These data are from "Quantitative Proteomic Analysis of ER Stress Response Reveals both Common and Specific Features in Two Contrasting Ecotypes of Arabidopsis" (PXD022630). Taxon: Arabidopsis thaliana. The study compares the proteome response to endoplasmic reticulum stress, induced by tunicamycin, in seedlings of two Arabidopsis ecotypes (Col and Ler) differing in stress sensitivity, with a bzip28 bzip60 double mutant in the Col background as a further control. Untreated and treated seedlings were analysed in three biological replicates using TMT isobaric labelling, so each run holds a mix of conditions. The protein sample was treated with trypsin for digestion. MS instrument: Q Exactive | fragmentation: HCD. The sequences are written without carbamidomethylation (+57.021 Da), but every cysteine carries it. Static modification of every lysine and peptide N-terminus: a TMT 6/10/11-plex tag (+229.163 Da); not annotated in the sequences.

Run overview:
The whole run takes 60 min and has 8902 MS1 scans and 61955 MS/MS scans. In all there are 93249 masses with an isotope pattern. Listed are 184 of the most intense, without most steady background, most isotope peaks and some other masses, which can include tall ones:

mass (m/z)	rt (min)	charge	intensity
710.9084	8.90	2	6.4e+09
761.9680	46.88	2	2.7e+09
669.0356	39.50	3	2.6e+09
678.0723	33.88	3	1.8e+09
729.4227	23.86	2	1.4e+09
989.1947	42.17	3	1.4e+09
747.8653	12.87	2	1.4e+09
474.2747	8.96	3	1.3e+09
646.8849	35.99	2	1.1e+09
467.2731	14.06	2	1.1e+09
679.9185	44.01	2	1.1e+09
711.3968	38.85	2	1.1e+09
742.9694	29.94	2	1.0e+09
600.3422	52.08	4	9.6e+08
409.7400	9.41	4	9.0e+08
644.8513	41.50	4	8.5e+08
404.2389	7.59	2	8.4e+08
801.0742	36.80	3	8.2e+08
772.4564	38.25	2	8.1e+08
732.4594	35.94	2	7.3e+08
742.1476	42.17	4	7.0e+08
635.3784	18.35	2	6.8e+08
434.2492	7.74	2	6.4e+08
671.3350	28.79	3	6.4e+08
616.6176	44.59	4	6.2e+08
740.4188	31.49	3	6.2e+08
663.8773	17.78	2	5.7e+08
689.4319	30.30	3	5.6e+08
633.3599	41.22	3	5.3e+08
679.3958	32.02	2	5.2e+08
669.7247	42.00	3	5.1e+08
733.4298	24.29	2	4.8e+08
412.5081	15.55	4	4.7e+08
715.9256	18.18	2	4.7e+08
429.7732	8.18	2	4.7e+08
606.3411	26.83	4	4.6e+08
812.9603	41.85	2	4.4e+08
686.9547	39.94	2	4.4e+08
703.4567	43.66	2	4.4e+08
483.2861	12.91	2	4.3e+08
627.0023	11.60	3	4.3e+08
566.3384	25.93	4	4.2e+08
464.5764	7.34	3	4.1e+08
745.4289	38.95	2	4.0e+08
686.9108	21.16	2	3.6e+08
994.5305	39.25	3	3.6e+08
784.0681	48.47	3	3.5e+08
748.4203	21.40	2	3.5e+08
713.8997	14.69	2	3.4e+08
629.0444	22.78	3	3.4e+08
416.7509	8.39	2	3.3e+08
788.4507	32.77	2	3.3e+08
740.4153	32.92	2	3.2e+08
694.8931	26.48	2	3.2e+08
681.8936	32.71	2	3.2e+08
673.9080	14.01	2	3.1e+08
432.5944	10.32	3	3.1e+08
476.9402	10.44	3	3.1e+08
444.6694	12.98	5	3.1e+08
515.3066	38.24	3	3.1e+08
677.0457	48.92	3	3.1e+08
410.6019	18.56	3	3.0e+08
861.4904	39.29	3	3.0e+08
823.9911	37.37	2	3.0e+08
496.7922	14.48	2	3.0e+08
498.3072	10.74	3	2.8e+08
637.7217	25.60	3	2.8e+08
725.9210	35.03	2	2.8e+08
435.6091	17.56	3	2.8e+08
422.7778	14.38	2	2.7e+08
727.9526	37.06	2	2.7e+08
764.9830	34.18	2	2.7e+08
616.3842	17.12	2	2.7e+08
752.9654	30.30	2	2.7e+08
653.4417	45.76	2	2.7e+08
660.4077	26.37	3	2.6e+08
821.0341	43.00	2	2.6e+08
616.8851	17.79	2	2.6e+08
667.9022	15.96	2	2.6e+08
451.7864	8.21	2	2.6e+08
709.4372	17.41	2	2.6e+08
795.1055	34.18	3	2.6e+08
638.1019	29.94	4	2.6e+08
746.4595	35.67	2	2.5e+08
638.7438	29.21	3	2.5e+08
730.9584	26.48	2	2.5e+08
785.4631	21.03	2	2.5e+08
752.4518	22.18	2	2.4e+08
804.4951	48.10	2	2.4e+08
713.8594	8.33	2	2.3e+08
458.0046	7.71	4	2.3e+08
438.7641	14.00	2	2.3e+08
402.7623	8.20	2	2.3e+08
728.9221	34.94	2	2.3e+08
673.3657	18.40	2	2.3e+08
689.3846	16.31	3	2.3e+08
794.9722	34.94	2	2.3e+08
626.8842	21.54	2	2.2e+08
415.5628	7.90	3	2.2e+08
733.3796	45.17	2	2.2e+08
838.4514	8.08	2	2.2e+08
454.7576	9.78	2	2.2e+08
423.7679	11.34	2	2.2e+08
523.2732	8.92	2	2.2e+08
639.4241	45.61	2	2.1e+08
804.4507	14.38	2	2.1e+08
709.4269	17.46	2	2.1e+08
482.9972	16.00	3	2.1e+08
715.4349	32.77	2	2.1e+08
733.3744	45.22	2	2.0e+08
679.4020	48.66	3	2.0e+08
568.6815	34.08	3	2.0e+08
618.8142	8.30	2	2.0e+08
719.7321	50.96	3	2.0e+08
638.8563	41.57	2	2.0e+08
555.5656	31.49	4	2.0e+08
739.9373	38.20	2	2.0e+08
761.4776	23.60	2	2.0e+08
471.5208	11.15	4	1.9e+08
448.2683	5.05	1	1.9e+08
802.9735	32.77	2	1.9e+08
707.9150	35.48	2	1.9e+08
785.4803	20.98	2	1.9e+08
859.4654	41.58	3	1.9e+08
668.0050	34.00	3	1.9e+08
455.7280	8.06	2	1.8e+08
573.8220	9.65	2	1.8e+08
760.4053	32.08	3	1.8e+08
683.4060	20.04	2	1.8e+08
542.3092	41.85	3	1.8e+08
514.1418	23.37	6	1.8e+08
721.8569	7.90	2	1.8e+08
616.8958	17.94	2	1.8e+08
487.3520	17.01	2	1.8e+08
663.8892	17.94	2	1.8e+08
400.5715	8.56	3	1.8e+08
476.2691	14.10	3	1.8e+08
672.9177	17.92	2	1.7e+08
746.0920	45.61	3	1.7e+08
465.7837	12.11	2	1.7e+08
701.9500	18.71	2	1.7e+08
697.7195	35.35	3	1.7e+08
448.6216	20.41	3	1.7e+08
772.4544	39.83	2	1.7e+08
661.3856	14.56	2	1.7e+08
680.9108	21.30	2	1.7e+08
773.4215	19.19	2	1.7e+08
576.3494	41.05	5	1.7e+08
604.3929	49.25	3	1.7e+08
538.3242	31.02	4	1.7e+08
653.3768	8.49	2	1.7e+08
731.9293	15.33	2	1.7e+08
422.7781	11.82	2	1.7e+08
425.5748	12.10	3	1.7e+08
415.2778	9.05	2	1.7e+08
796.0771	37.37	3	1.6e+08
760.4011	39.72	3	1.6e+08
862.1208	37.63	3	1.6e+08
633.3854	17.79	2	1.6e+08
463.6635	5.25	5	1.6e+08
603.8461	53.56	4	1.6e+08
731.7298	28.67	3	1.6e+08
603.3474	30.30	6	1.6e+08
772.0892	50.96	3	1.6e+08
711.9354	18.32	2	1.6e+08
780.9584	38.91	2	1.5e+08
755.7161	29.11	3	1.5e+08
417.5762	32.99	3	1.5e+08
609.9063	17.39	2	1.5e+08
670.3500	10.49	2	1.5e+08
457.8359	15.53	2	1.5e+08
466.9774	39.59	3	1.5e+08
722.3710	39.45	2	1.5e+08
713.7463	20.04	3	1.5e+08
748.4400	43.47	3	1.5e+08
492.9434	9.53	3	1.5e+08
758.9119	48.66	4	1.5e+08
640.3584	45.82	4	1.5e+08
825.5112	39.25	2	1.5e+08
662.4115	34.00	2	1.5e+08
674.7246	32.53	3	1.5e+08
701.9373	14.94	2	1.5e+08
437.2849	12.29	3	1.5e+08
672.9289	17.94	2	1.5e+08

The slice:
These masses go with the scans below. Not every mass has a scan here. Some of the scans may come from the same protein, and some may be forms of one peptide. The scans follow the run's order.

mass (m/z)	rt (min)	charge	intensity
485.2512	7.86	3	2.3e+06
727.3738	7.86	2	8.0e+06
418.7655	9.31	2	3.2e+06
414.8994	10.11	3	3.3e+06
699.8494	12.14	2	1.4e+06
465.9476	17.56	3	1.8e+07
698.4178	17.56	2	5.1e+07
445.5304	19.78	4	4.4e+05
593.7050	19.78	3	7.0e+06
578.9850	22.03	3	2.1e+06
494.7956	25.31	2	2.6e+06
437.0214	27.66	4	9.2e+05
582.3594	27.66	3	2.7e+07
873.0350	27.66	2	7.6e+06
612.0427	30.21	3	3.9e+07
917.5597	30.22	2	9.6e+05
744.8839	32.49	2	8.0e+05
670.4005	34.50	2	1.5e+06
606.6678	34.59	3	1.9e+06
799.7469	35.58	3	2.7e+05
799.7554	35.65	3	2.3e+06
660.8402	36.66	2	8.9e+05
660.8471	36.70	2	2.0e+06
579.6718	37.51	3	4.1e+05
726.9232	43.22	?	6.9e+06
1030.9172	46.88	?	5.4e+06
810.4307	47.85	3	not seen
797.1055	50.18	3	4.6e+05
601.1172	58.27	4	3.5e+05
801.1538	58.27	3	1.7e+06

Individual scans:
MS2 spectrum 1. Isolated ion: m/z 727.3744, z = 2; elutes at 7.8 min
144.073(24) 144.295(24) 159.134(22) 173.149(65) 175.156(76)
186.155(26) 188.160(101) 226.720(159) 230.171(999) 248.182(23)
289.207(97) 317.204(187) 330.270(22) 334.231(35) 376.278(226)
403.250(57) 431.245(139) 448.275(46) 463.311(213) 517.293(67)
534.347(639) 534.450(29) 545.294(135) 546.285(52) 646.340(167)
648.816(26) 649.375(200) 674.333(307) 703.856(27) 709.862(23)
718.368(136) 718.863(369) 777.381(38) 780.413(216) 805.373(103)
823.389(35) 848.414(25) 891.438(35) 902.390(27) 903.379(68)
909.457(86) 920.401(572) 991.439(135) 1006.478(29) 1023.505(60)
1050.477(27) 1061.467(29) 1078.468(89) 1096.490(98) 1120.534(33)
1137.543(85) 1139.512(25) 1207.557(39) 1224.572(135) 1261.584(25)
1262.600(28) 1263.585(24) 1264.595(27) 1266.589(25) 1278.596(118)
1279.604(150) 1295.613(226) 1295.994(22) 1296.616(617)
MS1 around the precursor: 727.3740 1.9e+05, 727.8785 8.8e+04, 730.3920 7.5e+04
Best match: SNNEMDASK
Confidence in the match: 0.90
Other candidates: none in contention
Protein: Trifunctional UDP-glucose 4,6-dehydratase/UDP-4-keto-6-deoxy-D-glucose 3,5-epimerase/UDP-4-keto-L-rhamnose-reductase RHM1 (RHM1, Q9SYM5)
Assigned peaks: 230.17: whole tag; 534.35: y3; 920.40: b6; 718.86: parent-NH3^2; 674.33: b4; 376.28: y1; 780.41: y5; 463.31: y2; 649.38: y4; 317.20: b1; 646.34: a4; 431.25: b2; 718.37: parent-H2O^2; 545.29: b3; 991.44: b7; 805.37: b5; 289.21: a1; 1078.47: b8; 909.46: y6; 1137.54: y8; 903.38: b6-NH3; 517.29: a3; 1023.51: y7; 403.25: a2; 777.38: a5; 891.44: y6-H2O; 1006.48: y7-NH3; 902.39: b6-H2O; 1050.48: a8

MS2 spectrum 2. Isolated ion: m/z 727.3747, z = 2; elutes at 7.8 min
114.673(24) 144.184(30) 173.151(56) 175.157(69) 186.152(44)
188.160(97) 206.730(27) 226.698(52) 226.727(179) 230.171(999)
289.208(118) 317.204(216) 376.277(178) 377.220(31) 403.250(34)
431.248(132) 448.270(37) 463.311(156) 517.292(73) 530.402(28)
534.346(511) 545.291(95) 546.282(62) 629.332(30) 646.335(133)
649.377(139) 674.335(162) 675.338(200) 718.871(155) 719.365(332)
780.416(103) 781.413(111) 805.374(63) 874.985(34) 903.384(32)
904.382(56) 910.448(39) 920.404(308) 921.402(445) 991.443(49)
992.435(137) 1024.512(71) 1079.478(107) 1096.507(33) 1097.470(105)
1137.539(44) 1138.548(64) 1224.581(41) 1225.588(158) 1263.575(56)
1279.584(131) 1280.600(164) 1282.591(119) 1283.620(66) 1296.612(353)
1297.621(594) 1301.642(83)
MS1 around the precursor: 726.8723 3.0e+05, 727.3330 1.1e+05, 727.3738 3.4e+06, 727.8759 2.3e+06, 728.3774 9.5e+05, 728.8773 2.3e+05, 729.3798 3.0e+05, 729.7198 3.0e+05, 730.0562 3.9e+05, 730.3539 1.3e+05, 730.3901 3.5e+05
The same precursor as scan 1 and at about the same time. Shared peaks include that scan's b6, b7, y1, y2, y3, y4, y5 and y8.
Best match: SNNEMDASK
Confidence in the match: 0.99
Other candidates: none in contention
Protein: Trifunctional UDP-glucose 4,6-dehydratase/UDP-4-keto-6-deoxy-D-glucose 3,5-epimerase/UDP-4-keto-L-rhamnose-reductase RHM1 (RHM1, Q9SYM5)
Assigned peaks: 230.17: whole tag; 534.35: y3; 920.40: b6; 317.20: b1; 376.28: y1; 674.34: b4; 463.31: y2; 718.87: parent-NH3^2; 649.38: y4; 646.34: a4; 431.25: b2; 289.21: a1; 780.42: y5; 545.29: b3; 517.29: a3; 805.37: b5; 991.44: b7; 1137.54: y8; 403.25: a2; 903.38: b6-NH3

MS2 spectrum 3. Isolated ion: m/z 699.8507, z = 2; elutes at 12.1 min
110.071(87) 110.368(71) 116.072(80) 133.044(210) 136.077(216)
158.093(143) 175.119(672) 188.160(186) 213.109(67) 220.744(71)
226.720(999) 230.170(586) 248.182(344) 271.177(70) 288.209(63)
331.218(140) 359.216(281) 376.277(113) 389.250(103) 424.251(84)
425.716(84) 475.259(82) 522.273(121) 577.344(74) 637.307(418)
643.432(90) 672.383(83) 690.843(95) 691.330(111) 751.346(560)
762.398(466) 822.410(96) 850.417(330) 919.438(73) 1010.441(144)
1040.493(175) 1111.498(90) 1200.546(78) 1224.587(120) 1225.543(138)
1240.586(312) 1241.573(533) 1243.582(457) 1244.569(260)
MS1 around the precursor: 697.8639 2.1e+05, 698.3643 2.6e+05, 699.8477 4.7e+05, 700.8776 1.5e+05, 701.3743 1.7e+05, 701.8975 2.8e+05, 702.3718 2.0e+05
Best match: EYDNVCTLR
Confidence in the match: 0.90
Other candidates: none in contention
Protein: Trifunctional UDP-glucose 4,6-dehydratase/UDP-4-keto-6-deoxy-D-glucose 3,5-epimerase/UDP-4-keto-L-rhamnose-reductase RHM1 (RHM1, Q9SYM5)
Assigned peaks: 175.12: y1; 230.17: whole tag; 751.35: b4; 762.40: y6; 637.31: b3; 850.42: b5; 359.22: b1; 136.08: Imm-Y; 133.04: Imm-C(cam); 1040.49: y8; 1010.44: b6; 158.09: y1-NH3; 331.22: a1; 522.27: b2; 1224.59: b8; 691.33: parent-NH3^2; 389.25: y3; 690.84: parent-H2O^2; 1111.50: b7; 271.18: y2-NH3; 288.21: y2

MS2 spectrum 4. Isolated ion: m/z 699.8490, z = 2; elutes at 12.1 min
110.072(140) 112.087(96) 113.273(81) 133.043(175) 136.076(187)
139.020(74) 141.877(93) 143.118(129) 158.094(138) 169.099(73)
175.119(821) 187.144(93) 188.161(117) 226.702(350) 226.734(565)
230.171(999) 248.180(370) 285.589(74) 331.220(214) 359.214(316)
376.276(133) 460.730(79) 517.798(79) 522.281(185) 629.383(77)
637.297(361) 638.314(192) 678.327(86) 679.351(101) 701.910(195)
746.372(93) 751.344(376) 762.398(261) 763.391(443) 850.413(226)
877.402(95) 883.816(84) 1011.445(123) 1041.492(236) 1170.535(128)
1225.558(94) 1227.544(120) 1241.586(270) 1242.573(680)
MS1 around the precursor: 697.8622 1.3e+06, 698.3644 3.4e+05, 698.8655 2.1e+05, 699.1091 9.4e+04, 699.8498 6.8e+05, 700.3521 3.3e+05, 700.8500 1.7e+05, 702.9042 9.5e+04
The same precursor as scan 3 and at about the same time. The peaks in common include scan 3's b1, b2, b3, b4, b5, y1 and y6.
Best match: EYDNVCTLR
Confidence in the match: 0.90
Other candidates: none in contention
Protein: Trifunctional UDP-glucose 4,6-dehydratase/UDP-4-keto-6-deoxy-D-glucose 3,5-epimerase/UDP-4-keto-L-rhamnose-reductase RHM1 (RHM1, Q9SYM5)
Assigned peaks: 230.17: whole tag; 175.12: y1; 751.34: b4; 637.30: b3; 359.21: b1; 762.40: y6; 850.41: b5; 331.22: a1; 136.08: Imm-Y; 522.28: b2; 133.04: Imm-C(cam); 158.09: y1-NH3; 112.09: Imm-R-NH3; 877.40: y7

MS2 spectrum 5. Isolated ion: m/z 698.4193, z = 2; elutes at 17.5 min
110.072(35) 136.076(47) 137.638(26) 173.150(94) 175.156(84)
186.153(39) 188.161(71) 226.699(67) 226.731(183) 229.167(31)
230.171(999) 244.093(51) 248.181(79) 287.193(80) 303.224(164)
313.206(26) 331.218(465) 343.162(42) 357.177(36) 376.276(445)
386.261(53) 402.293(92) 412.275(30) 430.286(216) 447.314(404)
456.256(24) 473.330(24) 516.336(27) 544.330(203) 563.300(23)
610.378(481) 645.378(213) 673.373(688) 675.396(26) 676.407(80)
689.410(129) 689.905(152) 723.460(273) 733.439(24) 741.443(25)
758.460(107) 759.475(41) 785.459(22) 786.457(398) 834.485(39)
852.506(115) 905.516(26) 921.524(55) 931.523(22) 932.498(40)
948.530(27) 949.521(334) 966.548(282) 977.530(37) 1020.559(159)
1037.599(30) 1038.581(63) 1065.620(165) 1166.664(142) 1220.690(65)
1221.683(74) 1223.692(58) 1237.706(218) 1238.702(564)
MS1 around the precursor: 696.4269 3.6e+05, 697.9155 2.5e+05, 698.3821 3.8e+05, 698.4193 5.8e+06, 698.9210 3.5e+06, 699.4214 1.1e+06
Best match: TVNEIYAK
Confidence in the match: 0.99
Other candidates: none in contention
Protein: Reactive Intermediate Deaminase A, chloroplastic (RIDA, Q94JQ4)
Assigned peaks: 230.17: whole tag; 673.37: b4; 610.38: y3; 331.22: b1; 376.28: y1; 447.31: y2; 786.46: b5; 949.52: b6; 966.55: y6; 723.46: y4; 430.29: b2; 645.38: a4; 544.33: b3; 1065.62: y7; 303.22: a1; 1020.56: b7; 689.91: parent-NH3^2; 689.41: parent-H2O^2; 852.51: y5; 758.46: a5; 402.29: a2; 921.52: a6; 244.09: NE internal; 136.08: Imm-Y; 343.16: VNE internal; 759.48: a5 13C; 932.50: b6-NH3; 357.18: NEI internal; 412.28: b2-H2O; 516.34: a3; 948.53: y6-H2O

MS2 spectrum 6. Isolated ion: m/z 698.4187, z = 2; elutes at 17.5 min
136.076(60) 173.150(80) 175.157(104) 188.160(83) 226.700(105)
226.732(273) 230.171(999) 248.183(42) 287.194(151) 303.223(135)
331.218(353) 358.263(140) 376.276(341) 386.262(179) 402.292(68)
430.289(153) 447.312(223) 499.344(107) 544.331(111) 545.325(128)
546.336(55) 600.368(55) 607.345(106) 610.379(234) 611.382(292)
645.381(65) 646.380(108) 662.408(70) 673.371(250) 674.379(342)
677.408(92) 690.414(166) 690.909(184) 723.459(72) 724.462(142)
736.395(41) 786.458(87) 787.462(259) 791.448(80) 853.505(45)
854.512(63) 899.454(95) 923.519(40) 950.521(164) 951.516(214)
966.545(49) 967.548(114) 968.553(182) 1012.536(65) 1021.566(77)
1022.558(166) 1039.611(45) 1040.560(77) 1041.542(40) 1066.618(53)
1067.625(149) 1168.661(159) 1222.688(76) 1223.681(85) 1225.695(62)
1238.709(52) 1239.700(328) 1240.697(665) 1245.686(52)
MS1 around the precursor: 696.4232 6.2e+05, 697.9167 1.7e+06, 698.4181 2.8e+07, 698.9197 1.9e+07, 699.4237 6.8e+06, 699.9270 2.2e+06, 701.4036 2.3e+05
Same precursor as scan 5 and at about the same time. Recurring here: that scan's b3, b4, b5, y1, y2, y3, y4 and y6.
Best match: TVNEIYAK
Confidence in the match: 0.90
Other candidates: none in contention
Protein: Reactive Intermediate Deaminase A, chloroplastic (RIDA, Q94JQ4)
Assigned peaks: 230.17: whole tag; 331.22: b1; 376.28: y1; 673.37: b4; 610.38: y3; 447.31: y2; 430.29: b2; 358.26: y1-H2O; 303.22: a1; 544.33: b3; 786.46: b5; 723.46: y4; 402.29: a2; 645.38: a4; 136.08: Imm-Y; 966.55: y6

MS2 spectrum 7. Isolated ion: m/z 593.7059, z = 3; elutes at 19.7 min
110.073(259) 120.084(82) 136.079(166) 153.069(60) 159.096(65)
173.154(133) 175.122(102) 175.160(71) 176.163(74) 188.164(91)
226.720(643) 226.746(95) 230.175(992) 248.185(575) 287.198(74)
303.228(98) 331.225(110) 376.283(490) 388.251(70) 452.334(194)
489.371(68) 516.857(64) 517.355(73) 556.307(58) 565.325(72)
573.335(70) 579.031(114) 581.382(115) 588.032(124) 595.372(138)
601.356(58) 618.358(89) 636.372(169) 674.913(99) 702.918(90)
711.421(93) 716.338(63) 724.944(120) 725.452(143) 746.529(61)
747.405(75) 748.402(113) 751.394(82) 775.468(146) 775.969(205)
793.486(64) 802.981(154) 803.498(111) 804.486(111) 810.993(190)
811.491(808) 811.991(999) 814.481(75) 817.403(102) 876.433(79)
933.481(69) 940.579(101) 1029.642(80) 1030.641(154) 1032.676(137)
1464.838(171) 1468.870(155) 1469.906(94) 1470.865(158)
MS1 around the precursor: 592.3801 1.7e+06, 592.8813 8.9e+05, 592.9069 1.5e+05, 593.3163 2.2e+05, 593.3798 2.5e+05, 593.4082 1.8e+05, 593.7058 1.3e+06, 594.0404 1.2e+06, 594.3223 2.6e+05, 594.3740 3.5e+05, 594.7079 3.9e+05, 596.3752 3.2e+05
Best match: TTWEEGLKK
Confidence in the match: 0.98
Other candidates: none in contention
Protein: Trifunctional UDP-glucose 4,6-dehydratase/UDP-4-keto-6-deoxy-D-glucose 3,5-epimerase/UDP-4-keto-L-rhamnose-reductase RHM1 (RHM1, Q9SYM5)
Assigned peaks: 230.18: whole tag; 376.28: y1; 452.33: y4^2; 725.45: y8^2 13C; 588.03: parent-NH3^3; 724.94: y8^2; 581.38: y6^2; 331.23: b1; 303.23: a1; 618.36: b3; 747.41: b4; 517.36: y5^2 13C; 933.48: b6; 159.10: Imm-W; 516.86: y5^2

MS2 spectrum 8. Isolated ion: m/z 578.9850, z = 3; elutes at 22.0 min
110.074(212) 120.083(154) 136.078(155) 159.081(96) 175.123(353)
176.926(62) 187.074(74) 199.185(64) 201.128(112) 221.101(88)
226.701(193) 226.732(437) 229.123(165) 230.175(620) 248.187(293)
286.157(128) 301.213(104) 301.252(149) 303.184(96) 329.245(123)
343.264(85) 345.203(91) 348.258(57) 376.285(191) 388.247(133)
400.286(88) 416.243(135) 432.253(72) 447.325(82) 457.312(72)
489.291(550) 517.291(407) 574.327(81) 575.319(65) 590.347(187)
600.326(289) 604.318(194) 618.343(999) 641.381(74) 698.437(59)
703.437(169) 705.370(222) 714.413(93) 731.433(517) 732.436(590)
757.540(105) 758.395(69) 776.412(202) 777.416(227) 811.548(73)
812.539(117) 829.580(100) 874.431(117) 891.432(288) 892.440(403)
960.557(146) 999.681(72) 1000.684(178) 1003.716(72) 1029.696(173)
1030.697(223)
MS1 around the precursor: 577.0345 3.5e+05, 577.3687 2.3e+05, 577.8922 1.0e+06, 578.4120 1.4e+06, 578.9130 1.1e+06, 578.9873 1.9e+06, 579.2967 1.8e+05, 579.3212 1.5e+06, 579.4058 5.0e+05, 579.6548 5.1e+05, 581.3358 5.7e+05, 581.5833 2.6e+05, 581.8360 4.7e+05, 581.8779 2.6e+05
Best match: ASETLLDATDSVQR
Confidence in the match: 0.99
Other candidates: none in contention
Protein: Vacuolar fusion protein CCZ1 homolog B (CCZ1B, C0Z274)
Assigned peaks: 618.34: b4; 230.18: whole tag; 489.29: y4; 731.43: b5; 517.29: b3; 175.12: y1; 600.33: b4-H2O; 891.43: y8; 705.37: y6; 776.41: y7; 604.32: y5; 590.35: a4; 703.44: a5; 388.25: b2; 286.16: y2-NH3; 301.21: b1; 303.18: y2; 758.40: y7-H2O

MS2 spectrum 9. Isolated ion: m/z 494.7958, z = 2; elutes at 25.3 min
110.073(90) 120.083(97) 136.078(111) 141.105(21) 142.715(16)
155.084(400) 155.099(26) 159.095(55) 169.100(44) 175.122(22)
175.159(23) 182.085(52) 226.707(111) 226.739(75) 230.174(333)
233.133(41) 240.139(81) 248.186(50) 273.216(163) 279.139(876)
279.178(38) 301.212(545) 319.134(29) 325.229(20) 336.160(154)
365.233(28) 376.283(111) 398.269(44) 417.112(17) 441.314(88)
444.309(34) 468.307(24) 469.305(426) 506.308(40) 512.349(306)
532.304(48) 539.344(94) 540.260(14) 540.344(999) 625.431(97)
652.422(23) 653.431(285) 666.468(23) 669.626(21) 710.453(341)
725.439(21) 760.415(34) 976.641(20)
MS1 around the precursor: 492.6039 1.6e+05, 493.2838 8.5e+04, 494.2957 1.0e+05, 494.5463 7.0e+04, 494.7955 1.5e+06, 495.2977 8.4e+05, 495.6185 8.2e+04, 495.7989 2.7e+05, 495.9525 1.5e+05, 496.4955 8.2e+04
Best match: APAALGPY
Confidence in the match: 0.99
Other candidates: none in contention
Protein: Reactive Intermediate Deaminase A, chloroplastic (RIDA, Q94JQ4)
Assigned peaks: 540.34: b4; 279.14: y2; 301.21: b1; 469.31: b3; 155.08: GP internal; 710.45: b6; 230.17: whole tag; 512.35: a4; 653.43: b5; 273.22: a1; 336.16: y3; 136.08: Imm-Y; 625.43: a5; 441.31: a3; 240.14: PAA internal; 182.09: y1; 169.10: PA internal; 398.27: b2; 141.11: PA-CO internal

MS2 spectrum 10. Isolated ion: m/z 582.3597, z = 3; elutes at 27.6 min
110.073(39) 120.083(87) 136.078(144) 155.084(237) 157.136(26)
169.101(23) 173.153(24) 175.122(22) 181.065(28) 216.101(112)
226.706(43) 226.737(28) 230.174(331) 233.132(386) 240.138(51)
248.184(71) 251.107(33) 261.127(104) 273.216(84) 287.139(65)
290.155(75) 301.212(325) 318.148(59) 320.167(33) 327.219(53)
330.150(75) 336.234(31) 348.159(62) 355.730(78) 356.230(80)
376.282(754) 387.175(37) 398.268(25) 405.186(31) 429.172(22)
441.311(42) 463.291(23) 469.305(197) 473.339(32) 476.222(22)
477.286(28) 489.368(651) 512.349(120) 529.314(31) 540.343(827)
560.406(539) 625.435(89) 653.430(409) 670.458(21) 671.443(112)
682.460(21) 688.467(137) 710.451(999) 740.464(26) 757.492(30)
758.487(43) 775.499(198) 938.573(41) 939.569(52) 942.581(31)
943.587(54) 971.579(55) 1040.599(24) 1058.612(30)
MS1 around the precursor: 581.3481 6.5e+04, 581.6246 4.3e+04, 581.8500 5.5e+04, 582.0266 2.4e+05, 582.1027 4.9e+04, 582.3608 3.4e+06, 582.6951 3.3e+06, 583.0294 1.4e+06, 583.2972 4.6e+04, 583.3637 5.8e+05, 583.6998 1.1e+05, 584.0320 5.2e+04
Against scan 9, the neutral mass is about 756.48 Da heavier. The peaks in common include scan 9's b1, b2, b3, b4, b5 and b6. Shifted by that mass: that scan's y1 to 938.57 (y6 here).
Best match: APAALGPYSQAIK
Confidence in the match: 0.99
Other candidates: none in contention
Protein: Reactive Intermediate Deaminase A, chloroplastic (RIDA, Q94JQ4)
Assigned peaks: 710.45: b6; 540.34: b4; 376.28: y1; 489.37: y2; 560.41: y3; 653.43: b5; 233.13: PY-CO internal; 230.17: whole tag; 301.21: b1; 155.08: GP internal; 775.50: y5; 469.31: b3; 136.08: Imm-Y; 688.47: y4; 512.35: a4; 216.10: SQ internal; 671.44: y4-NH3; 261.13: PY internal; 625.44: a5; 273.22: a1; 330.15: PYS-H2O internal; 287.14: SQA internal; 348.16: PYS internal; 318.15: GPY internal; 240.14: PAA internal; 441.31: a3; 938.57: y6; 251.11: YS internal; 405.19: GPYS internal; 757.49: y5-H2O; 398.27: b2; 169.10: PA internal; 476.22: PYSQ internal; 682.46: a6; 670.46: y4-H2O

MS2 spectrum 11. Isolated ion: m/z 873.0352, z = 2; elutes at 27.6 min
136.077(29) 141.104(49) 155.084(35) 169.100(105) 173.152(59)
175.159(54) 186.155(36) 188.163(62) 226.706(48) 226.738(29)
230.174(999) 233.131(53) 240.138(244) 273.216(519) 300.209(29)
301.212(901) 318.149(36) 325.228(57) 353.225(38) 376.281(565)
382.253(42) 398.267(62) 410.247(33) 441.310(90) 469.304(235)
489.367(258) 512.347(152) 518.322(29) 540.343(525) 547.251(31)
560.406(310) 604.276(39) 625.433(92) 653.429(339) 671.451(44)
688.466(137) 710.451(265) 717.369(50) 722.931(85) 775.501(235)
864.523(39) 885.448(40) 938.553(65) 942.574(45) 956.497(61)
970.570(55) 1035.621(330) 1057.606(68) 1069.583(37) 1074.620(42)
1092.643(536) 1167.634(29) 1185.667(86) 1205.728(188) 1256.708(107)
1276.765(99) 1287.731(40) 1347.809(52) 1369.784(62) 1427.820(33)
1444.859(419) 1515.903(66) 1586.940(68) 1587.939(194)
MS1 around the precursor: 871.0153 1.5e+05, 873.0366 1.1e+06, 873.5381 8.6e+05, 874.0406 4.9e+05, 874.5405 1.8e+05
The same neutral mass as scan 10, at another charge and at about the same time. The peaks in common include that scan's b4, b5, b6, y1, y2, y3, y4 and y5.
Best match: APAALGPYSQAIK
Confidence in the match: 0.99
Other candidates: none in contention
Protein: Reactive Intermediate Deaminase A, chloroplastic (RIDA, Q94JQ4)
Assigned peaks: 230.17: whole tag; 301.21: b1; 376.28: y1; 1092.64: y8; 540.34: b4; 273.22: a1; 1444.86: y12; 653.43: b5; 1035.62: y7; 560.41: y3; 710.45: b6; 489.37: y2; 240.14: PAA internal; 469.30: b3; 775.50: y5; 1205.73: y9; 512.35: a4; 688.47: y4; 1256.71: b11; 169.10: PA internal; 1276.77: y10; 625.43: a5; 441.31: a3; 1185.67: b10; 722.93: y12^2; 1057.61: b9; 1369.78: b12; 398.27: b2; 970.57: b8; 1347.81: y11; 141.10: PA-CO internal; 942.57: a8; 864.52: parent-NH3^2; 353.23: PAAL internal; 318.15: GPY internal; 155.08: GP internal; 410.25: PAALG internal; 1427.82: y12-NH3; 136.08: Imm-Y

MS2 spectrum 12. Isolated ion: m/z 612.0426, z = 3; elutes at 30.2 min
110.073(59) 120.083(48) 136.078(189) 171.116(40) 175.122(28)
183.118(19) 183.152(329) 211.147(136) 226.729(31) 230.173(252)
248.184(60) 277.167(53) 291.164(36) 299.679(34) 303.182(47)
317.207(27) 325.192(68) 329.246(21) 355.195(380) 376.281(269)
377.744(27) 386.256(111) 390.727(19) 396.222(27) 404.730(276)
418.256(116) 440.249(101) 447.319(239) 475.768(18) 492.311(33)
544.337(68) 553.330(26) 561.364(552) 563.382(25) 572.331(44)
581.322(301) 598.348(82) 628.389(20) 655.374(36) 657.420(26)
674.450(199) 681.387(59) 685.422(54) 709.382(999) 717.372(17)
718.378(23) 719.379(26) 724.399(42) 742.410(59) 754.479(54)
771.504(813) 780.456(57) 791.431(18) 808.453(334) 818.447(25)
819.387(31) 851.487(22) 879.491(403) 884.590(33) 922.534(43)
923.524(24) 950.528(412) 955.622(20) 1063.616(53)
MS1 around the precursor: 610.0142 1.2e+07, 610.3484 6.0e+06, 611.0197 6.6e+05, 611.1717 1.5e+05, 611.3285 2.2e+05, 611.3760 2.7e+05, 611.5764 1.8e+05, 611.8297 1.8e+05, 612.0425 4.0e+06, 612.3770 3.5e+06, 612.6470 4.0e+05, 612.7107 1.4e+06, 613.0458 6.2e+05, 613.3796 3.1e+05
Best match: STYQVAALPLNAK
Confidence in the match: 0.99
Other candidates: none in contention
Protein: Reactive Intermediate Deaminase A, chloroplastic (RIDA, Q94JQ4)
Assigned peaks: 709.38: b4; 771.50: y5; 561.36: y3; 950.53: b7; 879.49: b6; 808.45: b5; 183.15: LP-CO internal; 581.32: b3; 376.28: y1; 230.17: whole tag; 447.32: y2; 674.45: y4; 136.08: Imm-Y; 211.15: LP internal; 418.26: b2; 386.26: y5^2; 325.19: PLN internal; 544.34: y3-NH3; 681.39: a4; 780.46: a5; 754.48: y5-NH3; 1063.62: b8; 922.53: a7; 171.12: VA internal; 884.59: y6; 377.74: y5-NH3^2; 317.21: b1; 657.42: y4-NH3; 553.33: a3; 923.52: a7 13C; 851.49: a6; 955.62: y7; 791.43: b5-NH3

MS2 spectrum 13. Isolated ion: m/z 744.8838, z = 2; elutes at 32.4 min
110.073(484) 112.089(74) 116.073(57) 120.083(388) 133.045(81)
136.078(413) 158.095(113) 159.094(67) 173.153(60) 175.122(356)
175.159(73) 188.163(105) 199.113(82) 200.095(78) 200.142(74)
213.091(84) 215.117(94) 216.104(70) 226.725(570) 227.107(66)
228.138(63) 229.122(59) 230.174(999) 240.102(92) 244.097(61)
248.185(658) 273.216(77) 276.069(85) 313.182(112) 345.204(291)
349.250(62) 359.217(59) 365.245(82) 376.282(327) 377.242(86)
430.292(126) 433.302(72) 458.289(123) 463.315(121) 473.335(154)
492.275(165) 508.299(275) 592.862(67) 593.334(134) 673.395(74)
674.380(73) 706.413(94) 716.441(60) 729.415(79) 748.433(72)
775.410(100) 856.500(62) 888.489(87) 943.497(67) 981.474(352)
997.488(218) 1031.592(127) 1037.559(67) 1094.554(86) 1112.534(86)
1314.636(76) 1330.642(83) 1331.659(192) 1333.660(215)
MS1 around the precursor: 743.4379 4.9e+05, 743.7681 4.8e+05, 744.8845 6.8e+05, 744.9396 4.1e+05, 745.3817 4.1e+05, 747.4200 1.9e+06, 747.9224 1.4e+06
Best match: FDTLCDLYGR
Confidence in the match: 0.99
Other candidates: none in contention
Protein: DEAD-box ATP-dependent RNA helicase 34 (RH34, Q9C8J1)
Assigned peaks: 230.17: whole tag; 136.08: Imm-Y; 120.08: Imm-F; 175.12: y1; 981.47: b6; 508.30: y4; 997.49: y8; 492.28: b2; 593.33: b3; 158.10: y1-NH3; 215.12: y2-NH3; 706.41: b4; 1112.53: y9; 1094.55: b7; 377.24: b1; 133.05: Imm-C(cam); 1314.64: b9; 112.09: Imm-R-NH3; 349.25: a1

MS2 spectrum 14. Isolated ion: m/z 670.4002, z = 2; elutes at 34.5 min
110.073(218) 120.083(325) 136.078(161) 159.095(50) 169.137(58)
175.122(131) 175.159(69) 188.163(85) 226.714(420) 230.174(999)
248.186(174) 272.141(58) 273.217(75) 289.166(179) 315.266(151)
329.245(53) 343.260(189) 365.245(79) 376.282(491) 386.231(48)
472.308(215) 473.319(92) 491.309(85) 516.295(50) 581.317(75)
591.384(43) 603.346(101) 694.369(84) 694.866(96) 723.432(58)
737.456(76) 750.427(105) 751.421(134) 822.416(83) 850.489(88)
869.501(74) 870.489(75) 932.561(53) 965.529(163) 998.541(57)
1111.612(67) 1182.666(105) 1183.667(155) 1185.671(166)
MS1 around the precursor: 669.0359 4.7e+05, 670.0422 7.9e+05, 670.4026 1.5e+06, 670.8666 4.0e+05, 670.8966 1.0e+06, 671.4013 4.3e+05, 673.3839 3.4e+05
Best match: LEMFVDK
Confidence in the match: 0.99
Other candidates: none in contention
Protein: Multicopper oxidase LPR2 (LPR2, Q949X9)
Assigned peaks: 230.17: whole tag; 376.28: y1; 120.08: Imm-F; 472.31: b2; 343.26: b1; 315.27: a1; 750.43: b4; 603.35: b3; 473.32: b2 13C; 850.49: y5-H2O; 491.31: y2; 737.46: y4

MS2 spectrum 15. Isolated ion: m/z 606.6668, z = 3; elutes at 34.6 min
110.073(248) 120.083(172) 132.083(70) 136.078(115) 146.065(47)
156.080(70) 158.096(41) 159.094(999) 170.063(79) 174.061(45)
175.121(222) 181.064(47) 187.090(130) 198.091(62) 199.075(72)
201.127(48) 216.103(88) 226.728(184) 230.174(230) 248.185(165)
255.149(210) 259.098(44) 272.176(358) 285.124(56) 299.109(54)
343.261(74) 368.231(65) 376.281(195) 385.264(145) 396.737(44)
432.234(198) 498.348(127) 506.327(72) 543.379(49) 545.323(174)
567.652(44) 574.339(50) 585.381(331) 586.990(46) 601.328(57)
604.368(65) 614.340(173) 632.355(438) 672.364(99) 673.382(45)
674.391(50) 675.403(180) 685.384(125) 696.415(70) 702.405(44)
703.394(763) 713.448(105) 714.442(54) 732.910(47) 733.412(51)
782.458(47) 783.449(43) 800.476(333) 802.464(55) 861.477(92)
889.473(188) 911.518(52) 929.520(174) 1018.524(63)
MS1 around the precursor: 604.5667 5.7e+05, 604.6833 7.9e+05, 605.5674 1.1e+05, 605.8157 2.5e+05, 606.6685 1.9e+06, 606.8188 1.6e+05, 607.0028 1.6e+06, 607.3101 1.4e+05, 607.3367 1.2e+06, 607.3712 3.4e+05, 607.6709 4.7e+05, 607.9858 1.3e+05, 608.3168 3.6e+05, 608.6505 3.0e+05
Best match: SDLSAWESQSLLPR
Confidence in the match: 0.99
Other candidates: none in contention
Protein: Alcohol dehydrogenase-like 6 (At5g24760, Q8LEB2)
Assigned peaks: 159.09: Imm-W; 703.39: b5; 632.36: b4; 272.18: y2; 800.48: y7; 585.38: y5; 230.17: whole tag; 175.12: y1; 255.15: y2-NH3; 432.23: b2; 889.47: b6; 675.40: a5; 545.32: b3; 929.52: y8; 614.34: b4-H2O; 385.26: y3; 498.35: y4; 685.38: b5-H2O; 713.45: y6; 861.48: a6; 216.10: SQ internal; 696.42: y6-NH3; 368.23: y3-NH3; 604.37: a4; 1018.52: b7; 198.09: SQ-H2O internal; 714.44: y6 13C; 911.52: y8-H2O; 201.13: LS internal; 782.46: y7-H2O; 783.45: y7-NH3; 158.10: y1-NH3

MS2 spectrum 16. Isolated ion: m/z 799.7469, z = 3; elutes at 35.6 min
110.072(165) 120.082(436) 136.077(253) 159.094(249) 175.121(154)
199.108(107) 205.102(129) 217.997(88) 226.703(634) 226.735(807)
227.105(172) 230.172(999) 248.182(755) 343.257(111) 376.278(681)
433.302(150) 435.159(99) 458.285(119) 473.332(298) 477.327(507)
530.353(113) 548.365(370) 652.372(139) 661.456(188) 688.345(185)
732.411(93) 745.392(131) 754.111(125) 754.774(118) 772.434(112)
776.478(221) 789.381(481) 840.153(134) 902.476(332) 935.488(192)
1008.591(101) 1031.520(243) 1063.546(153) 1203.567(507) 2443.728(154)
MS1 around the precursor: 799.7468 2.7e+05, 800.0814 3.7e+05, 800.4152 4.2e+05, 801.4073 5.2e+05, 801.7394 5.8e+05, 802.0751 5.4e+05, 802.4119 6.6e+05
Best match: IDDDTLEGDVSTMDLATK
Confidence in the match: 0.99
Other candidates: none in contention
Protein: Patatin-like protein 1 (PLP1, O23179)
Assigned peaks: 230.17: whole tag; 376.28: y1; 477.33: y2; 1203.57: b9; 548.37: y3; 902.48: b6; 1031.52: b7; 776.48: y5; 661.46: y4; 688.35: b4; 458.29: b2; 530.35: y3-H2O; 343.26: b1; 435.16: STMD internal

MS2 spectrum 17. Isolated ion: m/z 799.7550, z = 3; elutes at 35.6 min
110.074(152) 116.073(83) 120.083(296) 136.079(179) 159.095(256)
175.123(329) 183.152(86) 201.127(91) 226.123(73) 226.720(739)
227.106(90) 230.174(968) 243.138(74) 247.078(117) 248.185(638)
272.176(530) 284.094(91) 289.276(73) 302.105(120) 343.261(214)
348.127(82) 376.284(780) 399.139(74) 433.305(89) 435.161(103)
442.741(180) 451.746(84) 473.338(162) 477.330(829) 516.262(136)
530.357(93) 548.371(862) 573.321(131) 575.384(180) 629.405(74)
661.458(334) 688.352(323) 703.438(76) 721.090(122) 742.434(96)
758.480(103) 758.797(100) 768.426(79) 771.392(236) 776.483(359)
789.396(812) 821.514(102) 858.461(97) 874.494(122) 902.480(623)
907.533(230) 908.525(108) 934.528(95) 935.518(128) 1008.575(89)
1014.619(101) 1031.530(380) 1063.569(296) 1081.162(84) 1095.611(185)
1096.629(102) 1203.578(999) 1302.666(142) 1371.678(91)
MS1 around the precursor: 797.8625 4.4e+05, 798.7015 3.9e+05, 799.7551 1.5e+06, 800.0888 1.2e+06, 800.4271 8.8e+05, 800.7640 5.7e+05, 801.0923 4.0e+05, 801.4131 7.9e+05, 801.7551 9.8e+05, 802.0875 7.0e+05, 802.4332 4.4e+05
Same precursor as scan 16 and at about the same time. Shared peaks include that scan's b6, b7, b9, y1, y2, y3, y4 and y5.
Best match: IDDDTLEGDVSTMDLATK
Confidence in the match: 0.99
Other candidates: none in contention
Protein: Patatin-like protein 1 (PLP1, O23179)
Assigned peaks: 1203.58: b9; 230.17: whole tag; 548.37: y3; 477.33: y2; 789.40: b5; 376.28: y1; 902.48: b6; 1031.53: b7; 776.48: y5; 661.46: y4; 688.35: b4; 771.39: b5-H2O; 907.53: y6; 343.26: b1; 1095.61: y8; 1302.67: b10; 573.32: b3; 874.49: a6; 302.11: EGD internal; 247.08: MD internal; 908.53: y6 13C; 435.16: STMD internal; 758.48: y5-H2O; 1096.63: y8 13C; 530.36: y3-H2O; 1371.68: b11-H2O; 284.09: EGD-H2O internal; 1008.58: y7; 348.13: TMD internal; 243.14: LE internal

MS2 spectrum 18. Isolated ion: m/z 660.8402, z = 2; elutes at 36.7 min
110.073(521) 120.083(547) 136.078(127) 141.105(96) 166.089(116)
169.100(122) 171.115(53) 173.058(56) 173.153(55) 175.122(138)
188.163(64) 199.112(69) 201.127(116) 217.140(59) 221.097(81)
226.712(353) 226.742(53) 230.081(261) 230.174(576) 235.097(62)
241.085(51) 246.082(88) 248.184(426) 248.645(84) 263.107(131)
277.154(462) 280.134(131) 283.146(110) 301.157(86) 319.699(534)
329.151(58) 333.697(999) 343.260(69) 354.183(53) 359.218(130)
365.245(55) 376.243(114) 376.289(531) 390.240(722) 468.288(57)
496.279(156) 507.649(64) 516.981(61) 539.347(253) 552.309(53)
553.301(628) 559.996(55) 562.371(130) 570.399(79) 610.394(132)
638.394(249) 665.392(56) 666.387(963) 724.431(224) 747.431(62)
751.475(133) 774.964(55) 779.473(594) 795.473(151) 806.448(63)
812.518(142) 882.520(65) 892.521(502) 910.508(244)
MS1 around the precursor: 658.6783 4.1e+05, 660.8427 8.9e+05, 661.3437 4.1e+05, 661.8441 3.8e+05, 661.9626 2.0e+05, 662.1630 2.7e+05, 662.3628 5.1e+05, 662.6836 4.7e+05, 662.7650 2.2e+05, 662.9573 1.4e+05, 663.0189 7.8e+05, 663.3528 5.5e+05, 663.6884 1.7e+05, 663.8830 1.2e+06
Best match: EHGLLMMNF
Confidence in the match: 0.99
Other candidates: none in contention
Protein: Trifunctional UDP-glucose 4,6-dehydratase/UDP-4-keto-6-deoxy-D-glucose 3,5-epimerase/UDP-4-keto-L-rhamnose-reductase RHM1 (RHM1, Q9SYM5)
Assigned peaks: 333.70: b4^2; 666.39: b4; 390.24: b5^2; 553.30: b3; 779.47: b5; 230.17: whole tag; 120.08: Imm-F; 110.07: Imm-H; 638.39: a4; 910.51: b6; 496.28: b2; 751.48: a5; 263.11: y2-NH3; 280.13: y2; 359.22: b1; 166.09: y1; 882.52: a6; 468.29: a2; 171.12: GL internal

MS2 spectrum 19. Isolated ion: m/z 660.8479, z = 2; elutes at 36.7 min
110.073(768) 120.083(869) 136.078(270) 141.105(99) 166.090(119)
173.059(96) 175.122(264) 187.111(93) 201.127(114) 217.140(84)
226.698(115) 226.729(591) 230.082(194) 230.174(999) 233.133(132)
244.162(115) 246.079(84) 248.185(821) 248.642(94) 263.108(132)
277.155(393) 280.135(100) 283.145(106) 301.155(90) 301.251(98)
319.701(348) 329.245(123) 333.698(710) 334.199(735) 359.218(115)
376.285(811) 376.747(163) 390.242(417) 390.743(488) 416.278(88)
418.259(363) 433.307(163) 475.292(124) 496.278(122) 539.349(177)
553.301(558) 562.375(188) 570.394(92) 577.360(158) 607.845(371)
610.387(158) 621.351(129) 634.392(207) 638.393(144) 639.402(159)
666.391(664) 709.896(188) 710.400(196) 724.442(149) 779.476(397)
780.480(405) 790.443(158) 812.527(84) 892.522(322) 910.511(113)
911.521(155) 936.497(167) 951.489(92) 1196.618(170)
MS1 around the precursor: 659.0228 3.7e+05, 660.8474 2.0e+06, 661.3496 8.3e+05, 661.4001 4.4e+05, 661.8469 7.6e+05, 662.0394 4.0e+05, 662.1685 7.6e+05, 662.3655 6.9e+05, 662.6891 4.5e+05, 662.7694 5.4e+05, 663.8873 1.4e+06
The same precursor as scan 18 and at about the same time. Shared peaks include scan 18's b3, b4, b4^2, b5, b5^2, b6, y1 and y2.
Best match: EHGLLMMNF
Confidence in the match: 0.99
Other candidates: none in contention
Protein: Trifunctional UDP-glucose 4,6-dehydratase/UDP-4-keto-6-deoxy-D-glucose 3,5-epimerase/UDP-4-keto-L-rhamnose-reductase RHM1 (RHM1, Q9SYM5)
Assigned peaks: 230.17: whole tag; 120.08: Imm-F; 110.07: Imm-H; 333.70: b4^2; 666.39: b4; 553.30: b3; 390.24: b5^2; 779.48: b5; 638.39: a4; 263.11: y2-NH3; 496.28: b2; 166.09: y1; 359.22: b1; 910.51: b6; 280.14: y2

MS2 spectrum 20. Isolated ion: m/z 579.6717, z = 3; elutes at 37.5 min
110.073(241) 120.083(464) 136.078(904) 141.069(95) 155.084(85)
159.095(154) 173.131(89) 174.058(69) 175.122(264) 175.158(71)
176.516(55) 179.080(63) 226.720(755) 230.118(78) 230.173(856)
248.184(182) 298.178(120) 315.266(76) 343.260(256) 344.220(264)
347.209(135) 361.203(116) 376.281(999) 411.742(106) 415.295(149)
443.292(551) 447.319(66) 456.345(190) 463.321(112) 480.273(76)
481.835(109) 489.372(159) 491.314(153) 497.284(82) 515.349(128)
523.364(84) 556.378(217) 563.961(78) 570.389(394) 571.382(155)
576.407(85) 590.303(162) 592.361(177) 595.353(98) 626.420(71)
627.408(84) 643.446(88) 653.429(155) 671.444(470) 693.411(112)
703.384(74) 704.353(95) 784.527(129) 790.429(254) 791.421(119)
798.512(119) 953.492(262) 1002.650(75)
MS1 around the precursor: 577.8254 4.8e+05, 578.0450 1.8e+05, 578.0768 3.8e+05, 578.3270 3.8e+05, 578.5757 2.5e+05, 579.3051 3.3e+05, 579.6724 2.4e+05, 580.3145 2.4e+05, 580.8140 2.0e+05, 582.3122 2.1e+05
Best match: LINTLYSLNEATR
Confidence in the match: 0.99
Other candidates: none in contention
Protein: MAP3K epsilon protein kinase 1 (M3KE1, Q9LJD8)
Assigned peaks: 136.08: Imm-Y; 230.17: whole tag; 671.44: b4; 570.39: b3; 175.12: y1; 953.49: y8; 343.26: b1; 790.43: y7; 456.35: b2; 590.30: y5; 571.38: b3 13C; 653.43: b4-H2O; 347.21: y3; 784.53: b5; 791.42: y7 13C; 643.45: a4; 230.12: y4-NH3^2; 315.27: a1; 703.38: y6

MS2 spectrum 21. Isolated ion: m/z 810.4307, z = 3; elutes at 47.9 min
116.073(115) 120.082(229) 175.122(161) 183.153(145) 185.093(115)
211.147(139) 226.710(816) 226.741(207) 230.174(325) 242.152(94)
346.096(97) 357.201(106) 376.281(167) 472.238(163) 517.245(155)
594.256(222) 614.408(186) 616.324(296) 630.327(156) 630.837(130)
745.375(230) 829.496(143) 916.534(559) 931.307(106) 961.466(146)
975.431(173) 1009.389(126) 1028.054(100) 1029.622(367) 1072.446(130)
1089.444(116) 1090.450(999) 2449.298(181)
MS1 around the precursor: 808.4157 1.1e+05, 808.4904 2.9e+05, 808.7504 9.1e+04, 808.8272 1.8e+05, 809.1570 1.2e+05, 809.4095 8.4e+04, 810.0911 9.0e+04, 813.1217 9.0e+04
Best match: DGDVEDDDPLVLSSQALAALR picked at isotope +1
Confidence in the match: 0.99
Other candidates: none in contention
Protein: Protein-lysine N-methyltransferase C24_LOCUS16107 (C24_LOCUS16107, A0A5S9XMN1)
Assigned peaks: 1090.45: b8; 916.53: y9; 1029.62: y10; 230.17: whole tag; 616.32: b4; 745.38: b5; 614.41: y6; 975.43: b7; 175.12: y1; 517.25: b3; 183.15: PL-CO internal; 829.50: y8; 211.15: PL internal; 1072.45: b8-H2O; 346.10: DDD internal

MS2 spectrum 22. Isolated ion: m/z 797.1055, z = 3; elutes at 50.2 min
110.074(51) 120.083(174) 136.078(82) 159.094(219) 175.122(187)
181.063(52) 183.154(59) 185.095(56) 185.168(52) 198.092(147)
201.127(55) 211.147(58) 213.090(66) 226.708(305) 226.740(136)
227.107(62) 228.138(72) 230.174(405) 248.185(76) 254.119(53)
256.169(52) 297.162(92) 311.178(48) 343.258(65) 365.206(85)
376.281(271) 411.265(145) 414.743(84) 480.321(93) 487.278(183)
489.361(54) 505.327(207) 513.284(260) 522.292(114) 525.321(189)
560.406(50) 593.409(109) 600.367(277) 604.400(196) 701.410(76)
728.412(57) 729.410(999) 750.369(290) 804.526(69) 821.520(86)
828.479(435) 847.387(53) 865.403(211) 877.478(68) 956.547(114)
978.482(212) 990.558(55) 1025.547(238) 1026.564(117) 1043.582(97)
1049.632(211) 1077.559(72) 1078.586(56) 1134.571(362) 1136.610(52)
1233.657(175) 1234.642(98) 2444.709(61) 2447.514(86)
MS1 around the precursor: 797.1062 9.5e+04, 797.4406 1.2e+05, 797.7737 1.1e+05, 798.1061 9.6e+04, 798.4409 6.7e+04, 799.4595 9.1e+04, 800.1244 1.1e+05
Best match: DAALEVQSLVGVLDSCAGTVR
Confidence in the match: 0.99
Other candidates: none in contention
Protein: Vacuolar fusion protein CCZ1 homolog B (CCZ1B, C0Z274)
Assigned peaks: 729.41: b5; 828.48: b6; 230.17: whole tag; 1134.57: y11; 750.37: y7; 600.37: b4; 1025.55: b8-H2O; 978.48: y9; 865.40: y8; 175.12: y1; 487.28: b3; 1233.66: y12; 1026.56: b8-NH3; 956.55: b7; 1234.64: y12 13C; 1043.58: b8; 701.41: a5; 228.14: VQ internal; 1077.56: y10; 201.13: SL internal; 847.39: y8-H2O; 256.17: AAL internal

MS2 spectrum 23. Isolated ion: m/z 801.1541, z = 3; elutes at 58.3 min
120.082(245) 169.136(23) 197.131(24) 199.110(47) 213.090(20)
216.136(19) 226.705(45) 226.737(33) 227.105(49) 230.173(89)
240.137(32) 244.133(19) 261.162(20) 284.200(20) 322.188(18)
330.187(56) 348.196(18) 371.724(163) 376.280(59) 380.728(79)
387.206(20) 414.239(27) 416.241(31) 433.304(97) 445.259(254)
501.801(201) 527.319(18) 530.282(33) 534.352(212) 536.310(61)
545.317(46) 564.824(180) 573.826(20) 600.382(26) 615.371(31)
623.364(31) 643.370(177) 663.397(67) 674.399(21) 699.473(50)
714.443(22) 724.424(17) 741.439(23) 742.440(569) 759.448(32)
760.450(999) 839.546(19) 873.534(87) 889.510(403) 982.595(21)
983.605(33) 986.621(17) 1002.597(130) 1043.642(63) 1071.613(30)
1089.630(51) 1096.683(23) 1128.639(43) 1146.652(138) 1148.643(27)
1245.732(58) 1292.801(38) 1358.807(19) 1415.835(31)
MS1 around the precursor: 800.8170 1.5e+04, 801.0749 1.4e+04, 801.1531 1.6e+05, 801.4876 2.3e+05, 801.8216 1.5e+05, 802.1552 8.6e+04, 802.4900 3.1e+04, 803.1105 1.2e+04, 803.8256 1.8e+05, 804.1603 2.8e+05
Best match: AN[Deamidated]NLVFLSGVLGLIPETGK
Confidence in the match: 0.90
Other candidates: ANN[Deamidated]LVFLSGVLGLIPETGK (confidence 0.05)
Protein: Reactive Intermediate Deaminase A, chloroplastic (RIDA, Q94JQ4)
Assigned peaks for the first candidate: 760.45: y5; 742.44: b5; 889.51: b6; 120.08: Imm-F; 534.35: y3; 643.37: b4; 371.72: y5-H2O^2; 1146.65: b9; 1002.60: b7; 433.30: y2; 230.17: whole tag; 873.53: y6; 380.73: y5^2; 663.40: y4; 1043.64: y8; 376.28: y1; 1245.73: b10; 330.19: FLS-H2O internal; 1089.63: b8; 227.11: PE internal; 199.11: PE-CO internal; 1128.64: b9-H2O; 530.28: b3; 615.37: a4; 1415.84: b12; 416.24: b2; 1071.61: b8-H2O; 714.44: a5; 284.20: LGL internal; 261.16: FL internal; 244.13: SGV internal; 1358.81: b11; 348.20: FLS internal; 986.62: y7; 724.42: b5-H2O

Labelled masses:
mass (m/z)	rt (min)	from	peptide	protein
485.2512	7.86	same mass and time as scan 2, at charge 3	SNNEMDASK	RHM1
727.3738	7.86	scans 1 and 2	SNNEMDASK	RHM1
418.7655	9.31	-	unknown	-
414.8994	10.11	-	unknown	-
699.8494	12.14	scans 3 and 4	EYDNVCTLR	RHM1
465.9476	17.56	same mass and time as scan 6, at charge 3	TVNEIYAK	RIDA
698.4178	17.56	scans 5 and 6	TVNEIYAK	RIDA
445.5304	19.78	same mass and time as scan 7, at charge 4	TTWEEGLKK	RHM1
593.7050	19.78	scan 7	TTWEEGLKK	RHM1
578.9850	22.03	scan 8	ASETLLDATDSVQR	CCZ1B
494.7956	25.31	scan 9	APAALGPY	RIDA
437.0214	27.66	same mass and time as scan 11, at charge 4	APAALGPYSQAIK	RIDA
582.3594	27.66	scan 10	APAALGPYSQAIK	RIDA
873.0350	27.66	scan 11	APAALGPYSQAIK	RIDA
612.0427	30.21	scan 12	STYQVAALPLNAK	RIDA
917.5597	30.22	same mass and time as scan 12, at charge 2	STYQVAALPLNAK	RIDA
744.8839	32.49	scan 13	FDTLCDLYGR	RH34
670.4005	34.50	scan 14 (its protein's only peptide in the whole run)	LEMFVDK	LPR2 (rests on one peptide)
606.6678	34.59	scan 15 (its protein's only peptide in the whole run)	SDLSAWESQSLLPR	At5g24760 (rests on one peptide)
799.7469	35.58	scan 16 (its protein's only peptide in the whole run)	IDDDTLEGDVSTMDLATK	PLP1 (rests on one peptide)
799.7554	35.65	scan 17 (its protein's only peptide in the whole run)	IDDDTLEGDVSTMDLATK	PLP1 (rests on one peptide)
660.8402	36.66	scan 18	EHGLLMMNF	RHM1
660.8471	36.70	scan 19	EHGLLMMNF	RHM1
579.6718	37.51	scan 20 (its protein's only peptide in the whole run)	LINTLYSLNEATR	M3KE1 (rests on one peptide)
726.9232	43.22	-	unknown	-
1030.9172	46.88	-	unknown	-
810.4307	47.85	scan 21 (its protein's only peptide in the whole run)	DGDVEDDDPLVLSSQALAALR picked at isotope +1	Protein-lysine N-methyltransferase C24_LOCUS16107 (A0A5S9XMN1) (rests on one peptide)
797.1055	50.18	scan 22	DAALEVQSLVGVLDSCAGTVR	CCZ1B
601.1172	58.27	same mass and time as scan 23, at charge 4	AN[Deamidated]NLVFLSGVLGLIPETGK (site uncertain)	RIDA
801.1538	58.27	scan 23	AN[Deamidated]NLVFLSGVLGLIPETGK (site uncertain)	RIDA

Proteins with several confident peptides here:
- Scans 1, 2, 3, 4, 7, 18 and 19: 4 peptides of Trifunctional UDP-glucose 4,6-dehydratase/UDP-4-keto-6-deoxy-D-glucose 3,5-epimerase/UDP-4-keto-L-rhamnose-reductase RHM1 (RHM1, Q9SYM5). These scans cover residues 306-314, 475-483, 529-537 and 635-643 of its 669 residues.
- Scans 5, 6, 9, 10, 11, 12 and 23: 5 peptides of Reactive Intermediate Deaminase A, chloroplastic (RIDA, Q94JQ4). These scans cover residues 72-103, 149-156 and 166-178 of its 187 residues.
- Scans 8 and 22: 2 peptides of Vacuolar fusion protein CCZ1 homolog B (CCZ1B, C0Z274). These scans cover residues 184-204 and 471-484 of its 497 residues.